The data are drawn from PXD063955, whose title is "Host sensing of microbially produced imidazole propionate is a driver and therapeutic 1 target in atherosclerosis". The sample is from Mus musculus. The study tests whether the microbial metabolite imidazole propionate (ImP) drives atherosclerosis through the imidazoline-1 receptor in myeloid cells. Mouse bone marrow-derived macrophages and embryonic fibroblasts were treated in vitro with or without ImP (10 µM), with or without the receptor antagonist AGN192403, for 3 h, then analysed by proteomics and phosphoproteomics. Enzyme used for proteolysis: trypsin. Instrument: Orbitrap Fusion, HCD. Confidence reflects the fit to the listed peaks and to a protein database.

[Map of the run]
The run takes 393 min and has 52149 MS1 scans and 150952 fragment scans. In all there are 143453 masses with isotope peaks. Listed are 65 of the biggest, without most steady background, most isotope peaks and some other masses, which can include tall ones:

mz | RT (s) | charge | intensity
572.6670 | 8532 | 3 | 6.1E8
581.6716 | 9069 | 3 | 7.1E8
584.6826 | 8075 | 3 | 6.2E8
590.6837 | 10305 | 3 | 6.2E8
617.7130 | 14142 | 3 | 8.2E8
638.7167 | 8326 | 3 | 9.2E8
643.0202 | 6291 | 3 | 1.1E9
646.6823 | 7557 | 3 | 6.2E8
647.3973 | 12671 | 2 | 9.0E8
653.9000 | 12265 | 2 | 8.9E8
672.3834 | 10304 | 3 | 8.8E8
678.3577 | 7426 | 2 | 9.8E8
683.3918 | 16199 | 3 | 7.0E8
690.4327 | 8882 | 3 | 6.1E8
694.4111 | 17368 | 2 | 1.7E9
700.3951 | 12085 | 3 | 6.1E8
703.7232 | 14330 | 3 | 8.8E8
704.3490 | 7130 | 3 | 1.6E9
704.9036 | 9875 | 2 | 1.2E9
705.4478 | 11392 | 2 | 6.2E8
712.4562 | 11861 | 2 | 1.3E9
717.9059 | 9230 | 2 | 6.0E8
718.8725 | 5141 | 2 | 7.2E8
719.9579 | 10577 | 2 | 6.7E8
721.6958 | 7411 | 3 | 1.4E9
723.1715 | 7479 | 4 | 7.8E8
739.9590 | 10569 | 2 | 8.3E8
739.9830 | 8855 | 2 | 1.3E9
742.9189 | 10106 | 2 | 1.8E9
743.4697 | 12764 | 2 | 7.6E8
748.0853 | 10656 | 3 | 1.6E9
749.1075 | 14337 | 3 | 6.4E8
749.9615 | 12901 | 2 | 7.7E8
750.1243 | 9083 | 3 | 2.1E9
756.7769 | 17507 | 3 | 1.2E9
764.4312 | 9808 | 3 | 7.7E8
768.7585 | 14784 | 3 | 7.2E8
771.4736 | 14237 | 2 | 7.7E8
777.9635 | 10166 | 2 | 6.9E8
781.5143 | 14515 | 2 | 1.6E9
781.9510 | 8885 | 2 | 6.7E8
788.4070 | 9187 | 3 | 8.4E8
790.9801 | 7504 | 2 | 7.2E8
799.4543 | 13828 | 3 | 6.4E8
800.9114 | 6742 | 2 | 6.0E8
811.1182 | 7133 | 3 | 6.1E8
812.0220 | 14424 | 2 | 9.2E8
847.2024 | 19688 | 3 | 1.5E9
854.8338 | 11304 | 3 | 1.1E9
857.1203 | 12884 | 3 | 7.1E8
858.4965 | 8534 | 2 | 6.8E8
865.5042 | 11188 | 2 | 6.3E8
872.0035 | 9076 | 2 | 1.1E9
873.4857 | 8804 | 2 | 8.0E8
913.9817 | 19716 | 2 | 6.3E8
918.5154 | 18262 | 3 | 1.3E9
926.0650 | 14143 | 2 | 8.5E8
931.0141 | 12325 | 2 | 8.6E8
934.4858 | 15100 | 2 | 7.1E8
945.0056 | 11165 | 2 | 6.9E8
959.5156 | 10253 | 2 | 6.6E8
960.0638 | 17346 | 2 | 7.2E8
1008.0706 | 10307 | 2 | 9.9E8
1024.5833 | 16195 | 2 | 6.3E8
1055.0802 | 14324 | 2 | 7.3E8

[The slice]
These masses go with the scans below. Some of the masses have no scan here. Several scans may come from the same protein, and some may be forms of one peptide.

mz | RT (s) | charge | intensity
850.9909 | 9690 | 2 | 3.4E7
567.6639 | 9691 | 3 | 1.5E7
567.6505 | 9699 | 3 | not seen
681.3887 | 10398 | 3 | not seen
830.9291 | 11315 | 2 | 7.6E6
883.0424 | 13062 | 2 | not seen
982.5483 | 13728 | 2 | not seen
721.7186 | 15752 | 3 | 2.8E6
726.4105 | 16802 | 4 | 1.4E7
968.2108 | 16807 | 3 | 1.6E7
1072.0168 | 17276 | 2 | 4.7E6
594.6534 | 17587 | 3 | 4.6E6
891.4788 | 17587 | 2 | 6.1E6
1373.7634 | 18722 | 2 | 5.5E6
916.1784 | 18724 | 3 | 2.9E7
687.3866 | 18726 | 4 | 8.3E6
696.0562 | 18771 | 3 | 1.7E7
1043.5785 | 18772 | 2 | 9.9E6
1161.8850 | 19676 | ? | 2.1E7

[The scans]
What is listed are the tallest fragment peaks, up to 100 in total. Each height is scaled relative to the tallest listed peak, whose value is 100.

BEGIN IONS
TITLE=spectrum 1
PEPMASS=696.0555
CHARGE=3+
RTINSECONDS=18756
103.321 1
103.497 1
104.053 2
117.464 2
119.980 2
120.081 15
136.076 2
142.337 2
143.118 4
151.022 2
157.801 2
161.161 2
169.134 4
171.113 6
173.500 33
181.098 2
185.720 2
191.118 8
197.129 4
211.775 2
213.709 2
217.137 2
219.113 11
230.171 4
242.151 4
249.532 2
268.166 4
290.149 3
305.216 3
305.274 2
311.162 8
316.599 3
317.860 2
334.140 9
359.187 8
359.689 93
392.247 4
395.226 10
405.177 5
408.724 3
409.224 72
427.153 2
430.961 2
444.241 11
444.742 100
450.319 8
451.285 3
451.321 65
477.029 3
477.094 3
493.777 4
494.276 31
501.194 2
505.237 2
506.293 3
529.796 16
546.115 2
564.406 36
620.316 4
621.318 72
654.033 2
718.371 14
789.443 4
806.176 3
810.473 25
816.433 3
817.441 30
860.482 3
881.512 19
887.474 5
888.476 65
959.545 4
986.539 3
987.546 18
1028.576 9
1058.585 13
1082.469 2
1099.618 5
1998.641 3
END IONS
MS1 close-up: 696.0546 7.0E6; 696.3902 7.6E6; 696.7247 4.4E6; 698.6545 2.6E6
Top hit: (+304.21)-SNDPVAVAFADMLK(+304.21)
Estimated confidence: high, 99%
Other possibilities: n/a
Peak labels: 451.321 is y1 +K(+304.21), 564.406 is y2 +L, 810.473 is y4 +DM, 881.512 is y5 +A, 1028.576 is y6 +F, 1099.618 is y7 +A, 392.247 is b1 +(+304.21)-S, 506.293 is b2 +N, 621.318 is b3 +D, 718.371 is b4 +P, 817.441 is b5 +V, 888.476 is b6 +A, 987.546 is b7 +V, 1058.585 is b8 +A, 789.443 is a5, 860.482 is a6, 959.545 is a7, 143.118 is int VA-CO, 169.134 is int PV-CO, 171.113 is int VA, 191.118 is int AF-CO, 197.129 is int PV, 219.113 is int AF, 242.151 is int AVA, 268.166 is int PVA, 290.149 is int AFA, 334.140 is int FAD, 405.177 is int AFAD, 104.053 is imm(M), 120.081 is imm(F), 305.216 is intact tag

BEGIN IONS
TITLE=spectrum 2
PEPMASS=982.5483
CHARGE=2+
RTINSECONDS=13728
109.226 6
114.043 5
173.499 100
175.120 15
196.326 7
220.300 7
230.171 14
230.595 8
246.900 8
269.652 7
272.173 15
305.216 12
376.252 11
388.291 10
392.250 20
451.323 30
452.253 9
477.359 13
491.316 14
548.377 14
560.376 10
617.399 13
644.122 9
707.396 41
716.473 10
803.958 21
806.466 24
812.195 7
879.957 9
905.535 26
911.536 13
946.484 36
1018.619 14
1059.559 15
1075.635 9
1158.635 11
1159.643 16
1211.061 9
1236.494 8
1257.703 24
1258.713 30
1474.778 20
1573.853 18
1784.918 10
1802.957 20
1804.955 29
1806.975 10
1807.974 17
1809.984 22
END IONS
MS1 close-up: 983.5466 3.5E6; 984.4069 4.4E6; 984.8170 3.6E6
Top hit: (+304.21)-SVTDVVIGPLC(+57.02)TSVGR
Estimated confidence: high, 99%
Other possibilities: n/a
Peak labels: 175.120 is y1 +R, 946.484 is y9, 1059.559 is y10 +I, 1158.635 is y11 +V, 1257.703 is y12 +V, 392.250 is b1 +(+304.21)-S, 491.316 is b2 +V, 707.396 is b4 +TD, 806.466 is b5 +V, 905.535 is b6 +V, 1018.619 is b7 +I, 1075.635 is b8 +G, 305.216 is intact tag, 1159.643 is y11 13C, 1258.713 is y12 13C

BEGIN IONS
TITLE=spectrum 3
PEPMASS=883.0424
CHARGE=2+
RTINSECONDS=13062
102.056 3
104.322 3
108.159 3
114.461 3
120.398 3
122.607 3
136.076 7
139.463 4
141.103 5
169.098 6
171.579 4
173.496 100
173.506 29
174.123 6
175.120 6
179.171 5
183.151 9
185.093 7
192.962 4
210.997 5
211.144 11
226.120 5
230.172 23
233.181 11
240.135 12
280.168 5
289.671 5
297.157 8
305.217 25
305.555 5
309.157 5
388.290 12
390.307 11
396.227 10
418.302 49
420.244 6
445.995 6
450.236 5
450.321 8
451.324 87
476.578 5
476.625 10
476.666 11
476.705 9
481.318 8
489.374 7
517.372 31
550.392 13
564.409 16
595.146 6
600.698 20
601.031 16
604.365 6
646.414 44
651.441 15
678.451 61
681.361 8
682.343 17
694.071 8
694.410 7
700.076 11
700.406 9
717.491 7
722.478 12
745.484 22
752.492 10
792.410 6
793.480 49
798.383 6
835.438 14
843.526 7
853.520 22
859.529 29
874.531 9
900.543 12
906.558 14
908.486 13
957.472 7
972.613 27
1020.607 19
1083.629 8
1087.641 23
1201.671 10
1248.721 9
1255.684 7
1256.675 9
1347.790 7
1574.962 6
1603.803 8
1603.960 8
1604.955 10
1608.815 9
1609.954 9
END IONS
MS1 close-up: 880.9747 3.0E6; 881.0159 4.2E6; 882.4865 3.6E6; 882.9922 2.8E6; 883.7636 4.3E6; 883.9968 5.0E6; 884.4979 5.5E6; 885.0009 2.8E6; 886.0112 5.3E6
Top hit: (+304.21)-LVEVNLN(+0.98)NIK(+304.21)
Estimated confidence: high, 99%
Other possibilities: n/a
Peak labels: 451.324 is y1 +K(+304.21), 564.409 is y2 +I, 678.451 is y3 +N, 793.480 is y4 +N(+0.98), 906.558 is y5 +L, 1020.607 is y6 +N, 1248.721 is y8 +EV, 1347.790 is y9 +V, 418.302 is b1 +(+304.21)-L, 517.372 is b2 +V, 646.414 is b3 +E, 745.484 is b4 +V, 859.529 is b5 +N, 972.613 is b6 +L, 1087.641 is b7 +N(+0.98), 390.307 is a1, 489.374 is a2, 717.491 is a4, 874.531 is p-NH3²⁺, 102.056 is imm(E), 305.217 is intact tag

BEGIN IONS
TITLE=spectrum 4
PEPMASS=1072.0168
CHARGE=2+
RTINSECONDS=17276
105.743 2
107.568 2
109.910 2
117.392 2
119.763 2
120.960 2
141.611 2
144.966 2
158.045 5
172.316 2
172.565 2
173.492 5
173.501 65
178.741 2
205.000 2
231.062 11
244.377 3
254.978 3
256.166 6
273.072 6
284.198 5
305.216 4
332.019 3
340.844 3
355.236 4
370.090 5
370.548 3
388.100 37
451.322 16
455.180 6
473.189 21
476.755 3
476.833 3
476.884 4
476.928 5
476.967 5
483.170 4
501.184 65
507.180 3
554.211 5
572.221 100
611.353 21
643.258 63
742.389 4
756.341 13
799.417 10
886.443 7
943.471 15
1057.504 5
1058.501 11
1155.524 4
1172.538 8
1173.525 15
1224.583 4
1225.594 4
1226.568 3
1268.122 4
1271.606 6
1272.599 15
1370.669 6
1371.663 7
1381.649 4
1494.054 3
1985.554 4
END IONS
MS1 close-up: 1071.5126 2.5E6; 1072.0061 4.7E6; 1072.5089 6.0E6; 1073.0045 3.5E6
Top hit: (+304.21)-DHAEC(+57.02)PVSAC(+57.02)TC(+57.02)K(+304.21)
Estimated confidence: fairly high, 90%
Other possibilities: n/a
Peak labels: 451.322 is y1 +K(+304.21), 611.353 is y2 +C(+57.02), 943.471 is y5 +AC(+57.02)T, 1271.606 is b9, 305.216 is intact tag

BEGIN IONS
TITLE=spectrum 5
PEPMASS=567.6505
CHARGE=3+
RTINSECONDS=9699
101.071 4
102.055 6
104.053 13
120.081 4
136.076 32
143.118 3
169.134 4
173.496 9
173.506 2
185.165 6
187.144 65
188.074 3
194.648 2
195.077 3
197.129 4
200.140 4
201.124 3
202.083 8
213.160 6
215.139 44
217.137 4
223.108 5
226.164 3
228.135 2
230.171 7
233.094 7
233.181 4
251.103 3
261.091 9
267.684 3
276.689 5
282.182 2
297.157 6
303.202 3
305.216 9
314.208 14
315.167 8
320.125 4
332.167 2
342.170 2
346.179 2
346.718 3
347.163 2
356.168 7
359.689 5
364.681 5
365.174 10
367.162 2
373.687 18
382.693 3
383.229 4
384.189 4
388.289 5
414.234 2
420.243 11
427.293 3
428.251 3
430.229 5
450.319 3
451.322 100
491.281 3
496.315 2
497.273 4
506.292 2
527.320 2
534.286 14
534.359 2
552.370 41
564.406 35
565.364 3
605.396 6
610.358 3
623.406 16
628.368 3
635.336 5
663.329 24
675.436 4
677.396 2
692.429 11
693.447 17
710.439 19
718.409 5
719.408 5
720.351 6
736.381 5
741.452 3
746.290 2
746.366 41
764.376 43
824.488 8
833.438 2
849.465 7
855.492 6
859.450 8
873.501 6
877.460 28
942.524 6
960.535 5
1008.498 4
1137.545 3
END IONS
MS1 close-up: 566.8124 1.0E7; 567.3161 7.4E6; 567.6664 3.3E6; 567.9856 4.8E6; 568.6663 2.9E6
Top hit: (+304.21)-DNETLMELK(+304.21)
Estimated confidence: high, 99%
Other possibilities: n/a
Peak labels: 451.322 is y1 +K(+304.21), 226.164 is y1²⁺, 564.406 is y2 +L, 693.447 is y3 +E, 824.488 is y4 +M, 420.243 is b1 +(+304.21)-D, 534.286 is b2 +N, 663.329 is b3 +E, 764.376 is b4 +T, 877.460 is b5 +L, 1008.498 is b6 +M, 1137.545 is b7 +E, 675.436 is y3-H2O, 746.366 is b4-H2O, 859.450 is b5-H2O, 506.292 is a2, 635.336 is a3, 736.381 is a4, 849.465 is a5, 346.179 is int TLM, 102.055 is imm(E), 104.053 is imm(M), 305.216 is intact tag

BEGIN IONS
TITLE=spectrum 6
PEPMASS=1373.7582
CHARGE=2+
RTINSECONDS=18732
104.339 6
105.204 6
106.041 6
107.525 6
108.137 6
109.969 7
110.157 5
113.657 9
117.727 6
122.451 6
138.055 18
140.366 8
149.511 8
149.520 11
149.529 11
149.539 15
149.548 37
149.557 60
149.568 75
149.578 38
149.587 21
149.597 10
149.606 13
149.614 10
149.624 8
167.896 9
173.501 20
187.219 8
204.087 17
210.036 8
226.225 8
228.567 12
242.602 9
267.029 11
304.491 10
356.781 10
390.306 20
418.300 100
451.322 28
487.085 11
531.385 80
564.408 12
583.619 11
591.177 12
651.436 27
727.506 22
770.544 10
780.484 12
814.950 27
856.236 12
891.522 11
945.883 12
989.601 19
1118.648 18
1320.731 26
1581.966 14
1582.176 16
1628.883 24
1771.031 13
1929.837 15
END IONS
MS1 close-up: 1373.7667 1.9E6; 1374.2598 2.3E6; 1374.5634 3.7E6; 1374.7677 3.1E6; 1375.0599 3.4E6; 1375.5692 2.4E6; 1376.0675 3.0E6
Top hit: (+304.21)-ILPVFDEPPNPTNVEESLK(+304.21)
Estimated confidence: high, 99%
Other possibilities: n/a
Peak labels: 451.322 is y1 +K(+304.21), 564.408 is y2 +L, 651.436 is y3 +S, 780.484 is y4 +E, 1320.731 is y9, 1628.883 is y12 +PPN, 814.950 is y12²⁺, 418.300 is b1 +(+304.21)-I, 531.385 is b2 +L, 727.506 is b4 +PV, 989.601 is b6 +FD, 1118.648 is b7 +E, 891.522 is y5-H2O, 390.306 is a1

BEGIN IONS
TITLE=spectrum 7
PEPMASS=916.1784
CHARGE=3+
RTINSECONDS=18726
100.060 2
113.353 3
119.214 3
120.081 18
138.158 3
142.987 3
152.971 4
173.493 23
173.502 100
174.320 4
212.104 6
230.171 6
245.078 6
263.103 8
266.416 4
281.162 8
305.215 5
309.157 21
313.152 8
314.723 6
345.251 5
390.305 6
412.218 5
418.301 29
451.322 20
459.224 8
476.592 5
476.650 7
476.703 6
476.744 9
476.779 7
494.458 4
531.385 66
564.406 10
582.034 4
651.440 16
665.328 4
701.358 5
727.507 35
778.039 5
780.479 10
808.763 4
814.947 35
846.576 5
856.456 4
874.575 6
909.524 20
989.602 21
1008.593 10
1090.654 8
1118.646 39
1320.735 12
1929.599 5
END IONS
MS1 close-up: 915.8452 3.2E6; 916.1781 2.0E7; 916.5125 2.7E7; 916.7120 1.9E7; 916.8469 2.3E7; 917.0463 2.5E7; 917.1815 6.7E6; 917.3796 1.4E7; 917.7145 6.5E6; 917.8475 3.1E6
The same neutral mass as scan 6, at another charge and at about the same time. Recurring here: that scan's b6, b7, y1, y2, y3, y4, y9 and y12²⁺.
Top hit: (+304.21)-ILPVFDEPPNPTNVEESLK(+304.21)
Estimated confidence: high, 99%
Other possibilities: n/a
Peak labels: 451.322 is y1 +K(+304.21), 564.406 is y2 +L, 651.440 is y3 +S, 780.479 is y4 +E, 909.524 is y5 +E, 1008.593 is y6 +V, 1320.735 is y9 +PTN, 814.947 is y12²⁺ +PPN, 418.301 is b1 +(+304.21)-I, 531.385 is b2 +L, 727.507 is b4 +PV, 874.575 is b5 +F, 989.602 is b6 +D, 1118.646 is b7 +E, 390.305 is a1, 846.576 is a5, 1090.654 is a7, 212.104 is int PN, 245.078 is int DE, 263.103 is int FD, 309.157 is int PPN, 313.152 is int NPT, 412.218 is int PTNV, 459.224 is int PVFD, 120.081 is imm(F), 305.215 is intact tag

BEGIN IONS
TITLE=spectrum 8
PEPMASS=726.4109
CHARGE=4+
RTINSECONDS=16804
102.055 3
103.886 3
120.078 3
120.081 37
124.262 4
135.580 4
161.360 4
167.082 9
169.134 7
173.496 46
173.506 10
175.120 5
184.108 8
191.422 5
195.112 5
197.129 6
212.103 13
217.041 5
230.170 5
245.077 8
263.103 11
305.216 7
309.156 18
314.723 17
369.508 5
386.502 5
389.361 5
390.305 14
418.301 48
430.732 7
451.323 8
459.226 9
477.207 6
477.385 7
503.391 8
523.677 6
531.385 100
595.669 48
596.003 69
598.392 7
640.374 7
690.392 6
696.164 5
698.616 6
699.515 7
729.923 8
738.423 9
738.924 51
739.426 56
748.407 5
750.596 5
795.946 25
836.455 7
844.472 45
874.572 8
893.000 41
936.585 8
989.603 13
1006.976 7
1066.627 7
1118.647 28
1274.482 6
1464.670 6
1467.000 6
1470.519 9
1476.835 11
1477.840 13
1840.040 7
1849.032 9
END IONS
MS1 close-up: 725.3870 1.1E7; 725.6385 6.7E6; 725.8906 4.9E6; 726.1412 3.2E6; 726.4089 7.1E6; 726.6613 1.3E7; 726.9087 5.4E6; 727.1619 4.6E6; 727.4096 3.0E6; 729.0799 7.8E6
Against scan 7, this peptide measures about 156.10 Da heavier. Recurring here: scan 7's b1, b2, b5, b6 and b7. Shifted by that mass, divided by the ion's charge: scan 7's y4 to 936.585 (y5 here), y9 to 1476.835 (y10 here), y12²⁺ to 893.000 (y13²⁺ here).
Top hit: (+304.21)-ILPVFDEPPNPTNVEESLK(+304.21)R
Estimated confidence: high, 99%
Other possibilities: n/a
Peak labels: 175.120 is y1 +R, 936.585 is y5, 690.392 is y9²⁺, 1476.835 is y10 +P, 738.924 is y10²⁺, 795.946 is y11²⁺ +N, 844.472 is y12²⁺ +P, 893.000 is y13²⁺ +P, 595.669 is y13³⁺, 418.301 is b1 +(+304.21)-I, 531.385 is b2 +L, 874.572 is b5 +PVF, 989.603 is b6 +D, 1118.647 is b7 +E, 729.923 is y10-H2O²⁺, 390.305 is a1, 503.391 is a2, 169.134 is int PV-CO, 184.108 is int PN-CO, 195.112 is int PP, 197.129 is int PV, 212.103 is int PN, 245.077 is int DE, 263.103 is int FD, 309.156 is int PPN, 459.226 is int PVFD, 102.055 is imm(E), 120.081 is imm(F), 305.216 is intact tag, 596.003 is y13³⁺ 13C, 739.426 is y10²⁺ 13C, 1477.840 is y10 13C

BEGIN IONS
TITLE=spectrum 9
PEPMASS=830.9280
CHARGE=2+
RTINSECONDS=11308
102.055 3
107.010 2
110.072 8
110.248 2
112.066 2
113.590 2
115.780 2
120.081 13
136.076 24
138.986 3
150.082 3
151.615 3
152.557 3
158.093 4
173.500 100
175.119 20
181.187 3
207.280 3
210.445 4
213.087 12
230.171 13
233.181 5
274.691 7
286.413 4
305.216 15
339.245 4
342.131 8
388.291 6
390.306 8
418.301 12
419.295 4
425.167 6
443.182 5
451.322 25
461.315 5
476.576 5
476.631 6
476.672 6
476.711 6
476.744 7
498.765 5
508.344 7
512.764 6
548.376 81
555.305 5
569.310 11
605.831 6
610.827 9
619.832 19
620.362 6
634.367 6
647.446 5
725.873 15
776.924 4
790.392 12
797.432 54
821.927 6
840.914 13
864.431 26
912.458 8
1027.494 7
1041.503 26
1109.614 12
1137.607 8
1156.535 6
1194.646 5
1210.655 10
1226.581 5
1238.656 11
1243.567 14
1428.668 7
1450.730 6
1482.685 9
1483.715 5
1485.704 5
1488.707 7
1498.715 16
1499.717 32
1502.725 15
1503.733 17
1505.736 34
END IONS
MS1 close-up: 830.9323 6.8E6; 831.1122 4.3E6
Top hit: (+304.21)-LSDEDYAQFIR
Estimated confidence: high, 99%
Other possibilities: n/a
Peak labels: 175.119 is y1 +R, 634.367 is y5, 797.432 is y6 +Y, 912.458 is y7 +D, 1041.503 is y8 +E, 1156.535 is y9 +D, 1243.567 is y10 +S, 418.301 is b1 +(+304.21)-L, 620.362 is b3 +SD, 864.431 is b5 +ED, 1027.494 is b6 +Y, 1226.581 is b8 +AQ, 158.093 is y1-NH3, 390.306 is a1, 821.927 is p-H2O²⁺, 102.055 is imm(E), 120.081 is imm(F), 136.076 is imm(Y), 305.216 is intact tag

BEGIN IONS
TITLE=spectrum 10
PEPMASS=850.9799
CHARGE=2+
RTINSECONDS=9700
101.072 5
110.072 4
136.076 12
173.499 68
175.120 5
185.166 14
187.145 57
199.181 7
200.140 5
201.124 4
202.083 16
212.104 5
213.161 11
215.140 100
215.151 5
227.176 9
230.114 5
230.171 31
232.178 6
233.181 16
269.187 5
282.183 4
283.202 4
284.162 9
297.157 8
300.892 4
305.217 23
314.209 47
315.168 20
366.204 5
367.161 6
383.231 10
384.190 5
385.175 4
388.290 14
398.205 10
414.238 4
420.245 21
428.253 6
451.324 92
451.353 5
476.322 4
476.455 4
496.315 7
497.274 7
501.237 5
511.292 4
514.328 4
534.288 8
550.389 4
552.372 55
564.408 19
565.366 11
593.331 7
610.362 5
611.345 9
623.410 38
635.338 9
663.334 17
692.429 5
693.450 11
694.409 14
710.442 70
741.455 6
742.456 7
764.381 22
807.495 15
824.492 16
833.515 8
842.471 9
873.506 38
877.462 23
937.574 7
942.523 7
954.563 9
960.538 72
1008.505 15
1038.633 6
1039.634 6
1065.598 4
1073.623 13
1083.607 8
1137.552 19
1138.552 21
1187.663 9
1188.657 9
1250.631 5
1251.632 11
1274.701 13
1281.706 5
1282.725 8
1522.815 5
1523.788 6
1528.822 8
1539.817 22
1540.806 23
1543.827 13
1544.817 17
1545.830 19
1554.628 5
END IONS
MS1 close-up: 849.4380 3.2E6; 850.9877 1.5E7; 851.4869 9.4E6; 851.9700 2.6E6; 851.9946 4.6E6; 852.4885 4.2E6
Same neutral mass as scan 5, at another charge and at about the same time. The peaks in common include scan 5's b4, b5, b6, b7, y1, y2, y3 and y4.
Top hit: (+304.21)-DNETLMELK(+304.21)
Estimated confidence: fairly high, 90%
Other possibilities: n/a
Peak labels: 451.324 is y1 +K(+304.21), 564.408 is y2 +L, 693.450 is y3 +E, 824.492 is y4 +M, 937.574 is y5 +L, 1038.633 is y6 +T, 1281.706 is y8 +NE, 420.245 is b1 +(+304.21)-D, 534.288 is b2 +N, 663.334 is b3 +E, 764.381 is b4 +T, 877.462 is b5 +L, 1008.505 is b6 +M, 1137.552 is b7 +E, 1250.631 is b8 +L, 635.338 is a3, 842.471 is p-NH3²⁺, 305.217 is intact tag, 1039.634 is y6 13C, 1138.552 is b7 13C

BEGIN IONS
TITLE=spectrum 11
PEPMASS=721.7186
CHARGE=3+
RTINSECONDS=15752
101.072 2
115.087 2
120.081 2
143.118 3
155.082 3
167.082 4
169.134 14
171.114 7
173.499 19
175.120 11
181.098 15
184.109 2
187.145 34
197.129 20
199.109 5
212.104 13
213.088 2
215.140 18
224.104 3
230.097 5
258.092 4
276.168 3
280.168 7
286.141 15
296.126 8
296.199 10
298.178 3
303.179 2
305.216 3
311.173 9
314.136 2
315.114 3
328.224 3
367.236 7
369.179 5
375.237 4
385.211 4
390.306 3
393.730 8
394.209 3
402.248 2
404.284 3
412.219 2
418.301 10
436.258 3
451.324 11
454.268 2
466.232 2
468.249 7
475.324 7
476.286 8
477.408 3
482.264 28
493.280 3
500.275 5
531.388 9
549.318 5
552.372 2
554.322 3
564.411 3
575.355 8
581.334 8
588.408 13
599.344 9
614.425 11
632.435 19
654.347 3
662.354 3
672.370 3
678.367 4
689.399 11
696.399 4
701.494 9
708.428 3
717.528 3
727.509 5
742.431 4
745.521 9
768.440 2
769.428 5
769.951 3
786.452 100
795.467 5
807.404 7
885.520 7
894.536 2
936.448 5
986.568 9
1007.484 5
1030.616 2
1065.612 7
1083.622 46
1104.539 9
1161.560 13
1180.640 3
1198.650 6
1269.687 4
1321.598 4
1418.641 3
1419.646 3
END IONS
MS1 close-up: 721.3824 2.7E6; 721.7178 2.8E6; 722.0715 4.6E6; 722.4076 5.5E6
Top hit: (+304.21)-LLTLPC(+57.02)GPAEEEFVQR
Estimated confidence: high, 99%
Other possibilities: n/a
Peak labels: 175.120 is y1 +R, 303.179 is y2 +Q, 402.248 is y3 +V, 549.318 is y4 +F, 678.367 is y5 +E, 807.404 is y6 +E, 936.448 is y7 +E, 1007.484 is y8 +A, 1104.539 is y9 +P, 1161.560 is y10 +G, 1321.598 is y11 +C(+57.02), 1418.641 is y12 +P, 418.301 is b1 +(+304.21)-L, 531.388 is b2 +L, 632.435 is b3 +T, 745.521 is b4 +L, 614.425 is b3-H2O, 727.509 is b4-H2O, 390.306 is a1, 717.528 is a4, 101.072 is imm(Q), 120.081 is imm(F), 305.216 is intact tag, 1419.646 is y12 13C
Likely interfering peptide: (+304.21)-VAILVDDMADTC(+57.02)GTIC(+57.02)HAADK(+304.21), 4+, precursor 721.87. Ions: 451.324 is y1, 475.324 is b2, 588.408 is b3, 701.494 is b4, 708.428 is y4, 1030.616 is b7

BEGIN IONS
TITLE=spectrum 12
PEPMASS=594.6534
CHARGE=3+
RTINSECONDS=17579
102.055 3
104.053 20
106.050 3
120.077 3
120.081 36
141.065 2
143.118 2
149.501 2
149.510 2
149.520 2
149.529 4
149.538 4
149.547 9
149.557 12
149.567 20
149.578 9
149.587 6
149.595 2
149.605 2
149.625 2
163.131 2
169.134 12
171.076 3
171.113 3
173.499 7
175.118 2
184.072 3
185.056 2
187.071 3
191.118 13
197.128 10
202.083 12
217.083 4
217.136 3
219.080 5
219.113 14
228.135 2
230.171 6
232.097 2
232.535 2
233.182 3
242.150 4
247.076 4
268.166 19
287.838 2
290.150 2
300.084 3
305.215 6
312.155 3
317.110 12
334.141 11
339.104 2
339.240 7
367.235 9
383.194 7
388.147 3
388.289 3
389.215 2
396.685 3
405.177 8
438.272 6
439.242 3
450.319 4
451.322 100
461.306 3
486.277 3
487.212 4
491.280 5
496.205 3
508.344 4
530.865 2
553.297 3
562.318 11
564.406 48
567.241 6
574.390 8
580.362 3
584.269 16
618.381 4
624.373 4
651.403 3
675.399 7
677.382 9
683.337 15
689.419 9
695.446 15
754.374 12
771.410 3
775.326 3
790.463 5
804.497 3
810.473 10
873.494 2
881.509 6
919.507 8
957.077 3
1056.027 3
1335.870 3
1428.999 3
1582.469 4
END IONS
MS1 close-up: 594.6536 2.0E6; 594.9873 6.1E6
Compared with scan 1, this peptide measures about 304.21 Da lighter. Recurring here: that scan's y1, y2, y4 and y5. Shifted by that mass: that scan's b2 to 202.083, b3 to 317.110, b6 to 584.269, b7 to 683.337, b8 to 754.374.
Top hit: SNDPVAVAFADMLK(+304.21)
Estimated confidence: high, 99%
Other possibilities: n/a
Peak labels: 451.322 is y1 +K(+304.21), 564.406 is y2 +L, 695.446 is y3 +M, 810.473 is y4 +D, 881.509 is y5 +A, 202.083 is b2 +SN, 317.110 is b3 +D, 584.269 is b6 +PVA, 683.337 is b7 +V, 754.374 is b8 +A, 184.072 is b2-H2O, 185.056 is b2-NH3, 300.084 is b3-NH3, 496.205 is b5-NH3, 567.241 is b6-NH3, 143.118 is int VA-CO, 169.134 is int PV-CO, 171.113 is int VA, 187.071 is int AD, 191.118 is int AF-CO, 197.128 is int PV, 219.080 is int DM-CO, 219.113 is int AF, 242.150 is int AVA, 247.076 is int DM, 268.166 is int PVA, 290.150 is int AFA, 312.155 is int DPV, 334.141 is int FAD, 367.235 is int PVAV, 383.194 is int DPVA, 405.177 is int AFAD, 438.272 is int PVAVA, 104.053 is imm(M), 120.081 is imm(F), 305.215 is intact tag

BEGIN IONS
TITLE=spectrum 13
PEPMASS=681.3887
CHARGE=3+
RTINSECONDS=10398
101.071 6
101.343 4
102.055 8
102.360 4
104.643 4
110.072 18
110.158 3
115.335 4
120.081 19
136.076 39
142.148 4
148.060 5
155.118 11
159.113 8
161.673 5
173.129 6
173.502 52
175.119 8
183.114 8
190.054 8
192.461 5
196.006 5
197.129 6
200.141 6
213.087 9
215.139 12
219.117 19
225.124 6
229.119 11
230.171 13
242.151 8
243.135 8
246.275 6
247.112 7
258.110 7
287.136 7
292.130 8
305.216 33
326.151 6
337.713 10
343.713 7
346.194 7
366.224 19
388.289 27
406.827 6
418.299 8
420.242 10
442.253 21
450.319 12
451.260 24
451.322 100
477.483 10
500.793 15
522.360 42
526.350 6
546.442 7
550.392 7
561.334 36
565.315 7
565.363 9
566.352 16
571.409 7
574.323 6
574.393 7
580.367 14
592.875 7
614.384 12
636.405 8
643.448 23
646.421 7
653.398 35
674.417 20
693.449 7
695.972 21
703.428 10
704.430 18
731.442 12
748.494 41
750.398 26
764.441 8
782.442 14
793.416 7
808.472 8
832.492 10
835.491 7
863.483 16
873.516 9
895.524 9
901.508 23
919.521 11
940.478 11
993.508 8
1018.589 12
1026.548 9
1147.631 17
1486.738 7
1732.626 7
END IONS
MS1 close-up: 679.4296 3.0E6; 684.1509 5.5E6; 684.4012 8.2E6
Top hit: (+304.21)-QQLGTSVELEMAK(+304.21)
Estimated confidence: high, 99%
Other possibilities: n/a
Peak labels: 451.322 is y1 +K(+304.21), 522.360 is y2 +A, 653.398 is y3 +M, 782.442 is y4 +E, 895.524 is y5 +L, 561.334 is b2 +(+304.21)-QQ, 674.417 is b3 +L, 731.442 is b4 +G, 832.492 is b5 +T, 919.521 is b6 +S, 1018.589 is b7 +V, 1147.631 is b8 +E, 764.441 is y4-H2O, 901.508 is b6-H2O, 646.421 is a3, 101.071 is imm(Q), 102.055 is imm(E), 305.216 is intact tag

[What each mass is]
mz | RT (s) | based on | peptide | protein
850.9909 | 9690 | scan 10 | (+304.21)-DNETLMELK(+304.21) | Tmod3
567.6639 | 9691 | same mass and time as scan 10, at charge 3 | (+304.21)-DNETLMELK(+304.21) | Tmod3
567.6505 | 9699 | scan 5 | (+304.21)-DNETLMELK(+304.21) | Tmod3
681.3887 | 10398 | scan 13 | (+304.21)-QQLGTSVELEMAK(+304.21) | Tmod3
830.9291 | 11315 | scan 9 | (+304.21)-LSDEDYAQFIR | Mrps9
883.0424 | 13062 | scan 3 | (+304.21)-LVEVNLN(+0.98)NIK(+304.21) | Tmod3
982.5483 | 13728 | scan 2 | (+304.21)-SVTDVVIGPLC(+57.02)TSVGR | Cav2
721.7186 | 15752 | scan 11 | (+304.21)-LLTLPC(+57.02)GPAEEEFVQR | Mrps9
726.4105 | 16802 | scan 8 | (+304.21)-ILPVFDEPPNPTNVEESLK(+304.21)R | Tmod3
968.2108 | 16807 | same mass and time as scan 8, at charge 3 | (+304.21)-ILPVFDEPPNPTNVEESLK(+304.21)R | Tmod3
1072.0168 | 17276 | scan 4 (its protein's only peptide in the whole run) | (+304.21)-DHAEC(+57.02)PVSAC(+57.02)TC(+57.02)K(+304.21) | Mios (rests on one peptide)
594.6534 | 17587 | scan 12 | SNDPVAVAFADMLK(+304.21) | Tmod3
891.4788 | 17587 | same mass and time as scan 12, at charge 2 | SNDPVAVAFADMLK(+304.21) | Tmod3
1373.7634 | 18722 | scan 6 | (+304.21)-ILPVFDEPPNPTNVEESLK(+304.21) | Tmod3
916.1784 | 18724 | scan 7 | (+304.21)-ILPVFDEPPNPTNVEESLK(+304.21) | Tmod3
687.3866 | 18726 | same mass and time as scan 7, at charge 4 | (+304.21)-ILPVFDEPPNPTNVEESLK(+304.21) | Tmod3
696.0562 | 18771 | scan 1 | (+304.21)-SNDPVAVAFADMLK(+304.21) | Tmod3
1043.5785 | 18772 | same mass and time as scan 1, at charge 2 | (+304.21)-SNDPVAVAFADMLK(+304.21) | Tmod3
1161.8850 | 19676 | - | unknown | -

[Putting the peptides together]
- Scans 1, 3, 5, 6, 7, 8, 10, 12 and 13: 6 peptides of Tropomodulin-3 (Tmod3, Q9JHJ0). These scans cover residues 173-192, 200-209, 239-252, 281-289 and 295-307 of its 352 residues.
- Scans 9 and 11: 2 peptides of Small ribosomal subunit protein uS9m (Mrps9, Q9D7N3). These scans cover residues 207-217 and 222-237 of its 390 residues.